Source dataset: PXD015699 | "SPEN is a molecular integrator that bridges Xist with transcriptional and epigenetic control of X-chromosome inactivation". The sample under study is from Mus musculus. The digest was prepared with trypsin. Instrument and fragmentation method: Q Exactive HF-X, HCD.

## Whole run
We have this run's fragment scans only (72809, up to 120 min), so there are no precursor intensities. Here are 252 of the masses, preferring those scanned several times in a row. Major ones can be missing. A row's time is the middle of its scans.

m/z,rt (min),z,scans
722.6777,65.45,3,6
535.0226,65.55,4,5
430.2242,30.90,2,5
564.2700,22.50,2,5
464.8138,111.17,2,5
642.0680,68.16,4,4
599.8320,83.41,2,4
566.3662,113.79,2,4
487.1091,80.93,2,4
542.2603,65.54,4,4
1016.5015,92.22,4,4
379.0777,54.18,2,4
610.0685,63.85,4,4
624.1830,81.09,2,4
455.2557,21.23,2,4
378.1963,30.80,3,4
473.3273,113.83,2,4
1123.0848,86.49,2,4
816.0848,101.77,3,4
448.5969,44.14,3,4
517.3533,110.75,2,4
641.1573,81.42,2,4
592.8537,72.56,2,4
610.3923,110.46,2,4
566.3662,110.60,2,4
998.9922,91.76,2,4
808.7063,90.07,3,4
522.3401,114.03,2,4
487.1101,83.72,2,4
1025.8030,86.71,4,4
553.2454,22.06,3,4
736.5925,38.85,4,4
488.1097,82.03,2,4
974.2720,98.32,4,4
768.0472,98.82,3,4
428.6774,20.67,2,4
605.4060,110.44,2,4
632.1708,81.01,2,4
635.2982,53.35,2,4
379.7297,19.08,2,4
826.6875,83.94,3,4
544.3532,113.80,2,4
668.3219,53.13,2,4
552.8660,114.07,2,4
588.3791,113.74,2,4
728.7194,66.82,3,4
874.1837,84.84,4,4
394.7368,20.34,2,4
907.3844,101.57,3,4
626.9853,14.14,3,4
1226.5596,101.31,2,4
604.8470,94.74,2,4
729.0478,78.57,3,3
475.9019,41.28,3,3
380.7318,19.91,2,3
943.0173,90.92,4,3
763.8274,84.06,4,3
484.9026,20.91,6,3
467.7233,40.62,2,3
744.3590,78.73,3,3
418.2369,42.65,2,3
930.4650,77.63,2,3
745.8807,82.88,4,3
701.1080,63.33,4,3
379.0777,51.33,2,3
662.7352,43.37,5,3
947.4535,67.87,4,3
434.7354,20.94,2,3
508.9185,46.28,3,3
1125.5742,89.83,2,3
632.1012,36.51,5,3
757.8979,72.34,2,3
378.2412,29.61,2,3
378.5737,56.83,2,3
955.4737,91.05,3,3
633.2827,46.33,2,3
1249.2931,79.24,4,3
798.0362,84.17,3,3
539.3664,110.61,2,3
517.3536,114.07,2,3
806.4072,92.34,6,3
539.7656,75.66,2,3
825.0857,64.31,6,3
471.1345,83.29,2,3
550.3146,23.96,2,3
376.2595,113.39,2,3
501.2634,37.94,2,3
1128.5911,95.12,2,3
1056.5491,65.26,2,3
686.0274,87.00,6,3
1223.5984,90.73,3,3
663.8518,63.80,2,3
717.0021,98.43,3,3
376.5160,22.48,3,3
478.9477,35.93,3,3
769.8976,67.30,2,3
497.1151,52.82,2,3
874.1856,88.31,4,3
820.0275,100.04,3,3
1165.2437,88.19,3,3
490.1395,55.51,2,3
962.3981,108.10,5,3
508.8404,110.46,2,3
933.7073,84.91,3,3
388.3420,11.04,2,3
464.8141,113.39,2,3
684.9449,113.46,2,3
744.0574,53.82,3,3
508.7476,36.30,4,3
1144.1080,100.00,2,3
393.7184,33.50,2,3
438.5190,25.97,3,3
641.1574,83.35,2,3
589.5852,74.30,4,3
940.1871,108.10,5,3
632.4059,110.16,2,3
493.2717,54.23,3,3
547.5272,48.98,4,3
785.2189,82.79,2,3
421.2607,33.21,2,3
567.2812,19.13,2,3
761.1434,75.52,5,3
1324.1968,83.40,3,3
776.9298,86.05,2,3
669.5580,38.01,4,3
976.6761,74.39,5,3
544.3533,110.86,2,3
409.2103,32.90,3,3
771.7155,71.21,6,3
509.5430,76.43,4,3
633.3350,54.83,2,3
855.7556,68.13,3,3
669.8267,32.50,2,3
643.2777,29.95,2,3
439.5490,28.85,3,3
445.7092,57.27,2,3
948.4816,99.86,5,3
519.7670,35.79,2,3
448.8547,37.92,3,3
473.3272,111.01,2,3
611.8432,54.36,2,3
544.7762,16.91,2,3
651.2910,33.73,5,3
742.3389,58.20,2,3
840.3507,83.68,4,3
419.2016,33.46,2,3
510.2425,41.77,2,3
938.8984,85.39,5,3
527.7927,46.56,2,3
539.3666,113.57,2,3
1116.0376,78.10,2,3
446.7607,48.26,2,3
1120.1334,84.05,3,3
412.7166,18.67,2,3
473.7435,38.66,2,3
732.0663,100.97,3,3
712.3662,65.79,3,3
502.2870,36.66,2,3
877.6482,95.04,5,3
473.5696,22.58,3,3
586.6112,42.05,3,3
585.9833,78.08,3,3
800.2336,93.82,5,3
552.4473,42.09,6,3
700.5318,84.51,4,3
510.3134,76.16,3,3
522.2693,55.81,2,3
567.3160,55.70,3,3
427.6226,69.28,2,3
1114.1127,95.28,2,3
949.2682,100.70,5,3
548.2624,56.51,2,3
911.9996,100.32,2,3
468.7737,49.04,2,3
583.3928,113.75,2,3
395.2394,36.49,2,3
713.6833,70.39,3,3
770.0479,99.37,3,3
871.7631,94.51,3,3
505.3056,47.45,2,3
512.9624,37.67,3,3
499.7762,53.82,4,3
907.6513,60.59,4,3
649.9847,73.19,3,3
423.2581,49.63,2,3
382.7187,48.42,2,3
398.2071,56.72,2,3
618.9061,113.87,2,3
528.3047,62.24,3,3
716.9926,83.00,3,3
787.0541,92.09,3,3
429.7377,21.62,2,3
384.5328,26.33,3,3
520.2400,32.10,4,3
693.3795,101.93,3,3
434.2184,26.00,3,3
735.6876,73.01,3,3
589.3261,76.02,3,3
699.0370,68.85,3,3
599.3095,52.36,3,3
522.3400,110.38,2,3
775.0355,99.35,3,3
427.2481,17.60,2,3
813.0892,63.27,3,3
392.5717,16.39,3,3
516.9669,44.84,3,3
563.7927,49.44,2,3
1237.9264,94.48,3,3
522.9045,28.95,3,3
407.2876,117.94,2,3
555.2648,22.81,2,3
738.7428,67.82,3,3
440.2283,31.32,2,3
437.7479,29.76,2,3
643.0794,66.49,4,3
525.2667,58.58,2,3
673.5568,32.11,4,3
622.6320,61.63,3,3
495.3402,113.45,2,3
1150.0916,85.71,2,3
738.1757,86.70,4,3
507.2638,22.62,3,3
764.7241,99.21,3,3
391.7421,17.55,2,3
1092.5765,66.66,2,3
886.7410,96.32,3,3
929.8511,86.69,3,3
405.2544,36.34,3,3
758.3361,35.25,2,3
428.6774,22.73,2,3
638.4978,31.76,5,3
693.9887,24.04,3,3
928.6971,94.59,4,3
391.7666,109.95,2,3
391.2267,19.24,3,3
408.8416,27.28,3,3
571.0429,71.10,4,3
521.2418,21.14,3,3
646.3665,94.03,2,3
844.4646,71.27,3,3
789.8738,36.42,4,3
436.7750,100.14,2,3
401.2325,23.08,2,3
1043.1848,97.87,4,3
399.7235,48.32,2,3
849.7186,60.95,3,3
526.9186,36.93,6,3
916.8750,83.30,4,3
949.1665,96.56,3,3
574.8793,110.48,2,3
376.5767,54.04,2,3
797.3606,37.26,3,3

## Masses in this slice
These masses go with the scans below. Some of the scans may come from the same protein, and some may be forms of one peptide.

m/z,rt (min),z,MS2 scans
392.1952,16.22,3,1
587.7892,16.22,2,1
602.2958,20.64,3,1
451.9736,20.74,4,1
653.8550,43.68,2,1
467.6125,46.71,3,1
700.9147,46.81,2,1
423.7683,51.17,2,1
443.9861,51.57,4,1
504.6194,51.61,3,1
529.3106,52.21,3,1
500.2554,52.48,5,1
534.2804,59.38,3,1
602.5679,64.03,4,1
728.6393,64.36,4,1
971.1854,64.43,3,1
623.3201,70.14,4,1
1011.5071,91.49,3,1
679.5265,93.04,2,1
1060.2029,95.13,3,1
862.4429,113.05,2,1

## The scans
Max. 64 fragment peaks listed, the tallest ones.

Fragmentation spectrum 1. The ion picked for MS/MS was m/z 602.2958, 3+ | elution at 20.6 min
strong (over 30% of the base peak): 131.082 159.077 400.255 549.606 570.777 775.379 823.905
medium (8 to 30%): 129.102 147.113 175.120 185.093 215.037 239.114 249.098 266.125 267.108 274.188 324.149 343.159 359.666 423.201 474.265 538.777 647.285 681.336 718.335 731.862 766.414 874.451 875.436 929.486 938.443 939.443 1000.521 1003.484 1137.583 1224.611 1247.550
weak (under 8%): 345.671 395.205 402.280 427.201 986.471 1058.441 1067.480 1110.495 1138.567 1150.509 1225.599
Assignments:
| m/z | ion |
|---|---|
| 147.113 | y1 +K |
| 400.255 | y4 +PGV |
| 766.414 | y7 +TQH |
| 929.486 | y8 +Y |
| 1000.521 | y9 +A |
| 1137.583 | y10 +H |
| 1224.611 | y11 +S |
| 681.336 | y12(2+) +H |
| 731.862 | y13(2+) +T |
| 775.379 | y14(2+) +S |
| 823.905 | y15(2+) +P |
| 549.606 | y15(3+) |
| 159.077 | b2 +SA |
| 343.159 | b4 +PS |
| 129.102 | y1-H2O |
| 131.082 | a2 |
| 185.093 | int. PS |
| 239.114 | int. TH |
| 266.125 | int. QH |
| 423.201 | int. PSTH |
| 647.285 | int. PSTHSH |
Peptide call: SAPSTHSHAYTQHPGVK, 99%

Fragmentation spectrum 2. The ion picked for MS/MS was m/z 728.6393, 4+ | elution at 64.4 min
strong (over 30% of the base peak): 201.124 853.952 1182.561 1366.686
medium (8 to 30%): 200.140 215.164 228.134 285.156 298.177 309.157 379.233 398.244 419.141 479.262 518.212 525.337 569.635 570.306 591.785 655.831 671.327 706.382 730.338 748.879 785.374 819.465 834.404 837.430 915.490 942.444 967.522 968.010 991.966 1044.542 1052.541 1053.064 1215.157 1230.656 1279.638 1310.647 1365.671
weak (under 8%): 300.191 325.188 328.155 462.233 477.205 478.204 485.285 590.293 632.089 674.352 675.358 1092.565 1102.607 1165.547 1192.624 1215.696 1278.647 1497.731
Assignments:
| m/z | ion |
|---|---|
| 671.327 | y6 |
| 785.374 | y7 +N |
| 1182.561 | y11 |
| 591.785 | y11(2+) |
| 1310.647 | y12 +K |
| 655.831 | y12(2+) |
| 748.879 | y14(2+) +SV |
| 853.952 | y16(2+) +PL |
| 569.635 | y16(3+) |
| 967.522 | y18(2+) +NL |
| 201.124 | b2 +SI |
| 1092.565 | b11 |
| 1165.547 | y11-NH3 |
| 200.140 | int. NL-CO |
| 228.134 | int. NL |
| 285.156 | int. NLG |
| 298.177 | int. PLS |
| 309.157 | int. PPN |
| 325.188 | int. PNL |
| 479.262 | int. PPNLG |
| 525.337 | int. PLSVK |
Peptide call: SIEGPPNLGINLPLSVKPATQNSANHSR, 90%
Probable co-eluting peptide: SIVSESDVSSFEIQHSGFVK (3+), giving b3 300.191, y9 1044.542, y11 1278.647, y12 1365.671

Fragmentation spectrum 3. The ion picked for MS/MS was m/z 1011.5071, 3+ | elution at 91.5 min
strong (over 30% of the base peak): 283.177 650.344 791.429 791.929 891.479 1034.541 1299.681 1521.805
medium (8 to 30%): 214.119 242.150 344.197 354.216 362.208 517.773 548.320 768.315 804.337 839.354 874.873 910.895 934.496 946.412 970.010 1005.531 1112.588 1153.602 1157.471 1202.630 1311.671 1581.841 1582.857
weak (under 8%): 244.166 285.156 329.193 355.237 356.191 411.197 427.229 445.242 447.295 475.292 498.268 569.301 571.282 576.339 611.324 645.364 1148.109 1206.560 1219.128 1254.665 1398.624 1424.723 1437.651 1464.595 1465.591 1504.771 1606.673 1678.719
Assignments:
| m/z | ion |
|---|---|
| 214.119 | b3 +AAA |
| 285.156 | b4 +A |
| 356.191 | b5 +A |
| 427.229 | b6 +A |
| 498.268 | b7 +A |
| 569.301 | b8 +A |
Peptide call: AAAAAAAAAAAAASVGGTIPGPGPGGGQ(deam)SPREGGER picked at isotope +2, 55%; none of these, 45%

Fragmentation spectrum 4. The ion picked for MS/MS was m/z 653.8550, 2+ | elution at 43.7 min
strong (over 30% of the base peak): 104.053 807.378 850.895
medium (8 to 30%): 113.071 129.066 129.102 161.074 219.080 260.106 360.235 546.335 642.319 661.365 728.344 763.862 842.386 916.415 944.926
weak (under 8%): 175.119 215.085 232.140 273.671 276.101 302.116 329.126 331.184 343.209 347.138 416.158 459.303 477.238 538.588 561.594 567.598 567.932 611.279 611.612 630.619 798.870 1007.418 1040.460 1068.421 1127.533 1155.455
Assignments: no ion series assigned
Peptide call: no reliable match

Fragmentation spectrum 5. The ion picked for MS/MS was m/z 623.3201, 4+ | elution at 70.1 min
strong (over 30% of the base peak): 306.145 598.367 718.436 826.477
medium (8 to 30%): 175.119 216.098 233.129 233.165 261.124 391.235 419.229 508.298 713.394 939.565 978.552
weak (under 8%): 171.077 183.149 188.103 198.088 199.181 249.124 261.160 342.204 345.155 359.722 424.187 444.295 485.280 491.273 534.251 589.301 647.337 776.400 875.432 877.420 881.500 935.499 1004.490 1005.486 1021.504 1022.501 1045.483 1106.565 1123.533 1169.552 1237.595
Assignments:
| m/z | ion |
|---|---|
| 175.119 | y1 +R |
| 508.298 | y4 +PHV |
| 718.436 | y6 +PL |
| 359.722 | y6(2+) |
| 881.500 | y7 +Y |
| 978.552 | y8 +P |
| 216.098 | b2 +NT |
| 1123.533 | b9 |
| 1237.595 | b10 +N |
| 491.273 | y4-NH3 |
| 198.088 | b2-H2O |
| 345.155 | b3-H2O |
| 188.103 | a2 |
| 424.187 | int. FEF |
Peptide call: NTFEFLKENNFQPYPLPHVR, 90%

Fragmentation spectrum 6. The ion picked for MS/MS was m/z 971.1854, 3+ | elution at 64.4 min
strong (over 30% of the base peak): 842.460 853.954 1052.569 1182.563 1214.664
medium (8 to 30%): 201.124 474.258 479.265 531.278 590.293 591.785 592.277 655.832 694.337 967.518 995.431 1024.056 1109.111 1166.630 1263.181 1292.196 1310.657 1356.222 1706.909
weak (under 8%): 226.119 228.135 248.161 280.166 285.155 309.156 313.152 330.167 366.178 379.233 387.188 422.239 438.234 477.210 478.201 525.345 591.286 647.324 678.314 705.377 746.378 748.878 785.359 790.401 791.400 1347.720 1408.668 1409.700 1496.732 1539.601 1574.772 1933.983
Same neutral mass as scan 2, at another charge and at about the same time. Shared peaks include scan 2's y7, y11, y11(2+), y12, y12(2+), y14(2+), y16(2+) and y18(2+).
Assignments:
| m/z | ion |
|---|---|
| 785.359 | y7 |
| 1182.563 | y11 |
| 591.785 | y11(2+) |
| 1310.657 | y12 +K |
| 655.832 | y12(2+) |
| 705.377 | y13(2+) +V |
| 748.878 | y14(2+) +S |
| 1706.909 | y16 +PL |
| 853.954 | y16(2+) |
| 967.518 | y18(2+) +NL |
| 1024.056 | y19(2+) +I |
| 1052.569 | y20(2+) +G |
| 1109.111 | y21(2+) +L |
| 1214.664 | y23(2+) +PN |
| 1263.181 | y24(2+) +P |
| 1356.222 | y26(2+) +EG |
| 201.124 | b2 +SI |
| 330.167 | b3 +E |
| 387.188 | b4 +G |
| 647.324 | y12-NH3(2+) |
| 1347.720 | y26-NH3(2+) |
| 678.314 | b7-NH3 |
| 790.401 | b8-H2O |
| 791.400 | b8-NH3 |
| 228.135 | int. NL |
| 285.155 | int. NLG |
| 309.156 | int. PPN |
| 366.178 | int. GPPN |
| 422.239 | int. PPNL |
| 479.265 | int. PPNLG |
Peptide call: SIEGPPNLGINLPLSVKPATQNSANHSR, 99%

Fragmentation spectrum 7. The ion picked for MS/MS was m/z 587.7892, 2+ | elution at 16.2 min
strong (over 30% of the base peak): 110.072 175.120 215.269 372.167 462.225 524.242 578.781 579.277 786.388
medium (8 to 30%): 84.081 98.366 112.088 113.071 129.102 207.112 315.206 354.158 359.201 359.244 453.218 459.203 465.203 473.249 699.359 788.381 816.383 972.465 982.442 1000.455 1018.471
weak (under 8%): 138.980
Assignments:
| m/z | ion |
|---|---|
| 175.120 | y1 +R |
| 359.201 | y3 +PS |
| 473.249 | y4 +N |
| 372.167 | b3 +SFH |
| 459.203 | b4 +S |
| 816.383 | b7 +SRN |
| 1000.455 | b9 +PS |
| 699.359 | y6-NH3 |
| 786.388 | y7-NH3 |
| 462.225 | y8-NH3(2+) |
| 354.158 | b3-H2O |
| 982.442 | b9-H2O |
| 207.112 | a2 |
| 788.381 | a7 |
| 972.465 | a9 |
| 578.781 | p-H2O(2+) |
| 579.277 | p-NH3(2+) |
| 110.072 | imm H |
| 112.088 | imm R-NH3 |
Peptide call: SFHSSRNPSR, 99%

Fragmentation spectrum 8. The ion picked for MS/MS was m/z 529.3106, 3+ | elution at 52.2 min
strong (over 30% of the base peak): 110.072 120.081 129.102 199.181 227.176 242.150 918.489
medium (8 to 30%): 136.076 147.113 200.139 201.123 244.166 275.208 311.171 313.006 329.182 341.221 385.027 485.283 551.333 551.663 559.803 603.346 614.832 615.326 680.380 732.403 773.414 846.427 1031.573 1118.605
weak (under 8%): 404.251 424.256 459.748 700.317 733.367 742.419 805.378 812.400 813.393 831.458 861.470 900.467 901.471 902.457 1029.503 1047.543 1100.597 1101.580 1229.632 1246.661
Assignments:
| m/z | ion |
|---|---|
| 147.113 | y1 +K |
| 275.208 | y2 +K |
| 404.251 | y3 +E |
| 861.470 | y7 |
| 918.489 | y8 +G |
| 459.748 | y8(2+) |
| 1031.573 | y9 +I |
| 1118.605 | y10 +S |
| 559.803 | y10(2+) |
| 1246.661 | y11 +Q |
| 680.380 | y12(2+) +L |
| 227.176 | b2 +LL |
| 129.102 | y1-H2O |
| 901.471 | y8-NH3 |
| 1100.597 | y10-H2O |
| 1101.580 | y10-NH3 |
| 1229.632 | y11-NH3 |
| 614.832 | y11-H2O(2+) |
| 615.326 | y11-NH3(2+) |
| 199.181 | a2 |
| 201.123 | int. SI |
| 242.150 | int. LQ |
| 311.171 | int. LQS-H2O |
| 329.182 | int. LQS |
Peptide call: LLLQSIGETNIEKK, 99%

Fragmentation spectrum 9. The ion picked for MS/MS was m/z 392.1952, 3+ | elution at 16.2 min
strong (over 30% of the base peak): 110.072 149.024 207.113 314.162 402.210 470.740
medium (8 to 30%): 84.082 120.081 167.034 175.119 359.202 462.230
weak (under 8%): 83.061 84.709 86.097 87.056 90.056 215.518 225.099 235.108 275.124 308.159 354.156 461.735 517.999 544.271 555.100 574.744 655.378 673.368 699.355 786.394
Assignments:
| m/z | ion |
|---|---|
| 175.119 | y1 +R |
| 359.202 | y3 +PS |
| 402.210 | y7(2+) |
| 470.740 | y8(2+) +H |
| 314.162 | y8(3+) |
| 544.271 | y9(2+) +F |
| 235.108 | b2 +SF |
| 699.355 | y6-NH3 |
| 786.394 | y7-NH3 |
| 461.735 | y8-H2O(2+) |
| 462.230 | y8-NH3(2+) |
| 354.156 | b3-H2O |
| 207.113 | a2 |
| 225.099 | int. HS |
| 87.056 | imm N |
| 110.072 | imm H |
| 120.081 | imm F |
Peptide call: SFHSSRNPSR, 99%

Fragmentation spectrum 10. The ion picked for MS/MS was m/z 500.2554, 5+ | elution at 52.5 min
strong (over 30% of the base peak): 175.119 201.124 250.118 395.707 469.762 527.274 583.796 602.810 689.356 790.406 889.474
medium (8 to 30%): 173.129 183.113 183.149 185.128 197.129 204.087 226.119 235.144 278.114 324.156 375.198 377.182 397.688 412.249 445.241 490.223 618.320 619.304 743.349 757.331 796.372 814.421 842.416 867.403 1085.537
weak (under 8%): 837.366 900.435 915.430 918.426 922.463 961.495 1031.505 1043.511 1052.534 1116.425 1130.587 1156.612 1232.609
Assignments:
| m/z | ion |
|---|---|
| 175.119 | y1 +R |
| 375.198 | y3 +AE |
| 490.223 | y4 +D |
| 618.320 | y5 +K |
| 689.356 | y6 +A |
| 790.406 | y7 +T |
| 395.707 | y7(2+) |
| 889.474 | y8 +V |
| 445.241 | y8(2+) |
| 1052.534 | y9 +Y |
| 583.796 | y10(2+) +N |
| 1085.537 | b11 |
| 1232.609 | b12 +F |
| 226.119 | b2-H2O |
| 796.372 | b15-NH3(2+) |
| 173.129 | int. SL-CO |
| 183.113 | int. SL-H2O |
| 201.124 | int. SL |
| 250.118 | int. NY-CO |
| 278.114 | int. NY |
| 377.182 | int. VNY |
Peptide call: DKVAGHSLGYGFVNYVTAKDAER, 99%

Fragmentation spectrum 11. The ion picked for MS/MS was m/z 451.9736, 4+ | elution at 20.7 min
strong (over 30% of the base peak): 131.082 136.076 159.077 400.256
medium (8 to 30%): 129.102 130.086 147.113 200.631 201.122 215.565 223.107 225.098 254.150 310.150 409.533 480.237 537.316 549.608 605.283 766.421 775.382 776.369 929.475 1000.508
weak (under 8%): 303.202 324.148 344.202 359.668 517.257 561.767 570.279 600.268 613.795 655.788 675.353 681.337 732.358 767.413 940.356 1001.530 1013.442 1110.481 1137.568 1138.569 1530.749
Same neutral mass as scan 1, at another charge and at about the same time. Shared peaks include that scan's y4, y7, y8, y9, y10, y12(2+), y14(2+) and y15(3+).
Assignments:
| m/z | ion |
|---|---|
| 147.113 | y1 +K |
| 303.202 | y3 +GV |
| 400.256 | y4 +P |
| 200.631 | y4(2+) |
| 537.316 | y5 +H |
| 766.421 | y7 +TQ |
| 929.475 | y8 +Y |
| 1000.508 | y9 +A |
| 1137.568 | y10 +H |
| 681.337 | y12(2+) +HS |
| 775.382 | y14(2+) +ST |
| 517.257 | y14(3+) |
| 549.608 | y15(3+) +P |
| 159.077 | b2 +SA |
| 129.102 | y1-H2O |
| 130.086 | y1-NH3 |
| 131.082 | a2 |
| 225.098 | int. HS |
| 254.150 | int. PGV |
| 136.076 | imm Y |
| 1138.569 | y10 M+1 |
Peptide call: SAPSTHSHAYTQHPGVK, 99%

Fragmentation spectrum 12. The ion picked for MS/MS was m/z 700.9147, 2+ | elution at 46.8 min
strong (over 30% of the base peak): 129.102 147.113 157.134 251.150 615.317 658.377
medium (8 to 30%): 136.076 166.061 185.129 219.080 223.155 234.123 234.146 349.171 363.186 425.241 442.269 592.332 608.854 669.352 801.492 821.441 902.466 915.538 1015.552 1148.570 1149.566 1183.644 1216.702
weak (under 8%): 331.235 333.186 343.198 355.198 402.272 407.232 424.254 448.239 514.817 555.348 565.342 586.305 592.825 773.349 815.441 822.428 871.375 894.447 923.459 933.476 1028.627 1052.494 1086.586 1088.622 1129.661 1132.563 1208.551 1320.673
Assignments:
| m/z | ion |
|---|---|
| 147.113 | y1 +K |
| 234.146 | y2 +S |
| 801.492 | y7 |
| 915.538 | y8 +N |
| 1028.627 | y9 +L |
| 514.817 | y9(2+) |
| 1129.661 | y10 +T |
| 565.342 | y10(2+) |
| 1216.702 | y11 +S |
| 608.854 | y11(2+) |
| 185.129 | b2 +AI |
| 129.102 | y1-H2O |
| 355.198 | b4-H2O |
| 157.134 | a2 |
Peptide call: AISTLNGLRLQSK, 99%

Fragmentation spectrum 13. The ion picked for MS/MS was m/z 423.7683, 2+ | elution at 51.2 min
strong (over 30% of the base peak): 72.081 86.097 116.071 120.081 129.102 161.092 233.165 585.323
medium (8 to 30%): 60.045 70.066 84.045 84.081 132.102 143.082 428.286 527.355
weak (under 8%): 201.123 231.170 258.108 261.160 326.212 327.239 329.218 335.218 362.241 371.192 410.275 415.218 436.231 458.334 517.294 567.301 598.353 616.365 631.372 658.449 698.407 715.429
Assignments:
| m/z | ion |
|---|---|
| 132.102 | y1 +L |
| 231.170 | y2 +V |
| 458.334 | y4 +KV |
| 658.449 | y6 +SL |
| 517.294 | b5 |
| 616.365 | b6 +V |
| 715.429 | b7 +V |
| 258.108 | b3-H2O |
| 371.192 | b4-H2O |
| 598.353 | b6-H2O |
| 698.407 | b7-NH3 |
| 60.045 | a1 |
| 161.092 | a2 |
| 201.123 | int. SL |
| 327.239 | int. KVV |
| 329.218 | int. SLK |
| 428.286 | int. SLKV |
| 72.081 | imm V |
| 84.081 | imm K-NH3 |
| 86.097 | imm L/I |
Peptide call: STSLKVVL, 99%

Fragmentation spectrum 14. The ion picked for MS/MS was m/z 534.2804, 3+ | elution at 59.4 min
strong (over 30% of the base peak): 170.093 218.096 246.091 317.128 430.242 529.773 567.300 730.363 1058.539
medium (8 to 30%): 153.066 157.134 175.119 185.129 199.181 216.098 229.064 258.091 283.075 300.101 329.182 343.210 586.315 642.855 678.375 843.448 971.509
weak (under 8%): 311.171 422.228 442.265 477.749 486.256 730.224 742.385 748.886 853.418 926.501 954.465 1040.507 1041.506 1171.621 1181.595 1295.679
Assignments:
| m/z | ion |
|---|---|
| 175.119 | y1 +R |
| 343.210 | y3 +PA |
| 430.242 | y4 +S |
| 567.300 | y5 +H |
| 730.363 | y6 +Y |
| 843.448 | y7 +L |
| 422.228 | y7(2+) |
| 971.509 | y8 +Q |
| 486.256 | y8(2+) |
| 1058.539 | y9 +S |
| 529.773 | y9(2+) |
| 1171.621 | y10 +L |
| 586.315 | y10(2+) |
| 642.855 | y11(2+) +L |
| 678.375 | y12(2+) +A |
| 246.091 | b2 +NM |
| 317.128 | b3 +A |
| 1041.506 | y9-NH3 |
| 229.064 | b2-NH3 |
| 300.101 | b3-NH3 |
| 218.096 | a2 |
| 157.134 | int. AL-CO |
| 185.129 | int. AL |
| 216.098 | int. SQ |
| 311.171 | int. LSQ-H2O |
| 329.182 | int. LSQ |
| 442.265 | int. LLSQ |
Peptide call: NMALLSQLYHSPAR, 99%

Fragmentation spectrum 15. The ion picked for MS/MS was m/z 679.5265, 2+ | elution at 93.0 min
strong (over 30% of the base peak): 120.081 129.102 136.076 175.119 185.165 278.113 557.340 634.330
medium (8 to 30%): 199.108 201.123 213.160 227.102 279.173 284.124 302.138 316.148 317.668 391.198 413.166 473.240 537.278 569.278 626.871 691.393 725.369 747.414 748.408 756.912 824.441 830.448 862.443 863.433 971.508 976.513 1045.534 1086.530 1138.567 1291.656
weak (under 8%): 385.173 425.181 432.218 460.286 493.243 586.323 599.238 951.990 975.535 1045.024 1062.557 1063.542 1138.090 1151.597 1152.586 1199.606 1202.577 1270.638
Assignments: no ion series assigned
Peptide call: no reliable match
Several fragments fit a peptide of similar m/z: KFDPFLDLSLDIPSQFR (3+), giving y1 175.119, b3 391.198, y4 537.278, y5 634.330, y6 747.414, b6 748.408, y7 862.443, b7 863.433, b8 976.513, y9 1062.557, b9 1063.542, b11 1291.656

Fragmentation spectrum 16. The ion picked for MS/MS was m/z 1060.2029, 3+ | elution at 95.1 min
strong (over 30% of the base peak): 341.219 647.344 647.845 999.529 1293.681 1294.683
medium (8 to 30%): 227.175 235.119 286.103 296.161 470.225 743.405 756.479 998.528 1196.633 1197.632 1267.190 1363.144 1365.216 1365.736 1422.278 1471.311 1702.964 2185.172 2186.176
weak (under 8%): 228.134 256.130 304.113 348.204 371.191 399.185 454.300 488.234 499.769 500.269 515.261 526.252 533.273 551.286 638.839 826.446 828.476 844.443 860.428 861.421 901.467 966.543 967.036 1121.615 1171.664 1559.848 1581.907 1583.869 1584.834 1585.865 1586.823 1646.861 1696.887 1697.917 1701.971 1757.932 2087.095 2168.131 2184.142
Assignments:
| m/z | ion |
|---|---|
| 1559.848 | y13 |
| 1646.861 | y14 +S |
| 1363.144 | y23(2+) |
| 227.175 | b2 +II |
| 341.219 | b3 +N |
| 454.300 | b4 +L |
Peptide call: IINLPVDDFNEMMSKEQFNEAQLALIR, 60%; none of these, 40%

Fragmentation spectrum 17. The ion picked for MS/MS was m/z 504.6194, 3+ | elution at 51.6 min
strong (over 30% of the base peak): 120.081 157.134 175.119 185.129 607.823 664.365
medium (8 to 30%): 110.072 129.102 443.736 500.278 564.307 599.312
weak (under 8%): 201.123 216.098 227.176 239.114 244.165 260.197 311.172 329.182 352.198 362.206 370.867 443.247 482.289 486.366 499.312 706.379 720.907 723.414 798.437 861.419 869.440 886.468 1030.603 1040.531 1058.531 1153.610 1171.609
Assignments:
| m/z | ion |
|---|---|
| 175.119 | y1 +R |
| 499.312 | y4 +PAR |
| 362.206 | y6(2+) +HS |
| 886.468 | y7 +Y |
| 443.736 | y7(2+) |
| 500.278 | y8(2+) +L |
| 564.307 | y9(2+) +Q |
| 607.823 | y10(2+) +S |
| 664.365 | y11(2+) +L |
| 443.247 | y11(3+) |
| 720.907 | y12(2+) +L |
| 185.129 | b2 +AL |
| 706.379 | y6-NH3 |
| 869.440 | y7-NH3 |
| 599.312 | y10-NH3(2+) |
| 157.134 | a2 |
| 201.123 | int. LS |
| 216.098 | int. SQ |
| 227.176 | int. LL |
| 311.172 | int. LSQ-H2O |
| 329.182 | int. LSQ |
| 110.072 | imm H |
Peptide call: ALLSQLYHSPARR, 99%

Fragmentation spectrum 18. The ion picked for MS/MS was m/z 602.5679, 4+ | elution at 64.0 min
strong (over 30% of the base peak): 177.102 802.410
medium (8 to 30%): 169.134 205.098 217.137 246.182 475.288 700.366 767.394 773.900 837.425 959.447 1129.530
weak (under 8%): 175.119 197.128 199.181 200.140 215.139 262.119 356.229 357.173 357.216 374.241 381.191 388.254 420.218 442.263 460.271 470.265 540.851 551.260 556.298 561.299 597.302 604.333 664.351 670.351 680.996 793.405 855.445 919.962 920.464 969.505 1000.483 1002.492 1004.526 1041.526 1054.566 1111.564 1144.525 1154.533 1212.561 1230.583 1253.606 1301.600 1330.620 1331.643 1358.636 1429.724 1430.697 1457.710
Assignments:
| m/z | ion |
|---|---|
| 561.299 | y4 |
| 1054.566 | y8 |
| 1111.564 | y9 +G |
| 556.298 | y9(2+) |
| 670.351 | y11(2+) +DL |
| 855.445 | y14(2+) +LEQ |
| 919.962 | y15(2+) +E |
| 969.505 | y16(2+) +V |
| 357.173 | b3 +LEN |
| 470.265 | b4 +I |
| 802.410 | b14(2+) |
| 604.333 | y10-NH3(2+) |
| 793.405 | b14-H2O(2+) |
| 215.139 | a2 |
| 442.263 | a4 |
| 357.216 | int. LKD |
| 920.464 | y15(2+) M+1 |
Peptide call: LENIVELEQDLGHLKDEREK, 90%

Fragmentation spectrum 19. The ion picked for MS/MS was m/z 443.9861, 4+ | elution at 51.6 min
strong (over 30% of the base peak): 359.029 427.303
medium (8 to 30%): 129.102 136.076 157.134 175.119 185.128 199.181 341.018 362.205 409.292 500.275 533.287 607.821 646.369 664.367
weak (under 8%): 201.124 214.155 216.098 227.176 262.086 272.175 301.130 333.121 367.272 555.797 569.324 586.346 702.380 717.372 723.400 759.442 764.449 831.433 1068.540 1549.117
Compared with scan 17, the neutral mass is about 261.08 Da heavier. Shared peaks include scan 17's y1, y6(2+), y8(2+), y10(2+) and y11(2+).
Assignments:
| m/z | ion |
|---|---|
| 175.119 | y1 +R |
| 586.346 | y5 |
| 723.400 | y6 +H |
| 362.205 | y6(2+) |
| 500.275 | y8(2+) +LY |
| 607.821 | y10(2+) +SQ |
| 664.367 | y11(2+) +L |
| 262.086 | b2 +NM(ox) |
| 333.121 | b3 +A |
| 569.324 | y5-NH3 |
| 555.797 | y9-NH3(2+) |
| 136.076 | imm Y |
Peptide call: NM(ox)ALLSQLYHSPARR, 99%

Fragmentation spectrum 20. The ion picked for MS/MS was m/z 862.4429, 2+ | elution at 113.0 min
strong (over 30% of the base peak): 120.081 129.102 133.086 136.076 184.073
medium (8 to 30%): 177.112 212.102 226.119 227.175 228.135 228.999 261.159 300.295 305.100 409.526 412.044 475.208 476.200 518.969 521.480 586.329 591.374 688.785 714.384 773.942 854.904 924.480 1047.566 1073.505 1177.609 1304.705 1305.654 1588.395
Assignments: no ion series assigned
Peptide call: unidentified

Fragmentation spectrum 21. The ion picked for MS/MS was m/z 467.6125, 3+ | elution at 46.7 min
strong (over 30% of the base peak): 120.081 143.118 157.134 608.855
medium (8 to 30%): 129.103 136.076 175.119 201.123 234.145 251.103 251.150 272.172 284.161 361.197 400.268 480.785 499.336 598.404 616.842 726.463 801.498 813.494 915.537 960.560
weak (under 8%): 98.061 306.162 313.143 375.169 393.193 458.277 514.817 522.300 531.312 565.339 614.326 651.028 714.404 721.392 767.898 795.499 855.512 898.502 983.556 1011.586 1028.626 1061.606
Same neutral mass as scan 12, in a different charge state and at about the same time. The peaks in common include that scan's y2, y7, y8, y9, y9(2+), y10(2+) and y11(2+).
Assignments:
| m/z | ion |
|---|---|
| 234.145 | y2 +SK |
| 801.498 | y7 |
| 915.537 | y8 +N |
| 458.277 | y8(2+) |
| 1028.626 | y9 +L |
| 514.817 | y9(2+) |
| 565.339 | y10(2+) +T |
| 608.855 | y11(2+) +S |
| 129.103 | y1-H2O |
| 726.463 | y6-H2O |
| 157.134 | a2 |
Peptide call: AISTLNGLRLQSK, 99%
Probable co-eluting peptide: GIGNTFSQVVKPR (3+), giving y1 175.119, y2 272.172, y3 400.268, y4 499.336, y5 598.404, y7 813.494, y8 960.560

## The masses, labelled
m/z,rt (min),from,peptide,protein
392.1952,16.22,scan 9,SFHSSRNPSR,Clk3
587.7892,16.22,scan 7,SFHSSRNPSR,Clk3
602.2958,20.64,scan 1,SAPSTHSHAYTQHPGVK,Zfp532
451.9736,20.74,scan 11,SAPSTHSHAYTQHPGVK,Zfp532
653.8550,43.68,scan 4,unknown,-
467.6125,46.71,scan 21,AISTLNGLRLQSK,Elavl1
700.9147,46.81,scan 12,AISTLNGLRLQSK,Elavl1
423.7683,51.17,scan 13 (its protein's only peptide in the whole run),STSLKVVL,Tardbp (rests on one peptide)
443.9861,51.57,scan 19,NM(ox)ALLSQLYHSPARR,Elavl1
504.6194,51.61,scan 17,ALLSQLYHSPARR,Elavl1
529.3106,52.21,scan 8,LLLQSIGETNIEKK,Zcchc10
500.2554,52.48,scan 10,DKVAGHSLGYGFVNYVTAKDAER,Elavl1
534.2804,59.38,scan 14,NMALLSQLYHSPAR,Elavl1
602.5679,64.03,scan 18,LENIVELEQDLGHLKDEREK,Nfe2l2
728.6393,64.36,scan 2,SIEGPPNLGINLPLSVKPATQNSANHSR,Zfp532
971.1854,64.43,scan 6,SIEGPPNLGINLPLSVKPATQNSANHSR,Zfp532
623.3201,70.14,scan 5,NTFEFLKENNFQPYPLPHVR,Clk3
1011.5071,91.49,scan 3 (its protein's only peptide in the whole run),AAAAAAAAAAAAASVGGTIPGPGPGGGQ(deam)SPREGGER picked at isotope +2 (uncertain),"Asxl2, if the peptide is right (rests on one peptide)"
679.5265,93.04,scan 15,unknown,-
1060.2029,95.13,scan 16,IINLPVDDFNEMMSKEQFNEAQLALIR (uncertain),"Nfe2l2, if the peptide is right"
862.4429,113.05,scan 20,unknown,-

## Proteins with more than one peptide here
- Scans 1, 2, 6 and 11: 2 peptides of Zinc finger protein 532 (Zfp532, S4R2I9). These scans cover residues 878-894 and 961-988 of its 1304 residues.
- Scans 5, 7 and 9: 2 peptides of Dual specificity protein kinase CLK3 (Clk3, O35492). These scans cover residues 242-261 and 481-490 of its 490 residues.
- Scans 10, 12, 14, 17, 19 and 21: 5 peptides of ELAV-like protein 1 (Elavl1, P70372). These scans cover residues 54-89 and 192-206 of its 326 residues.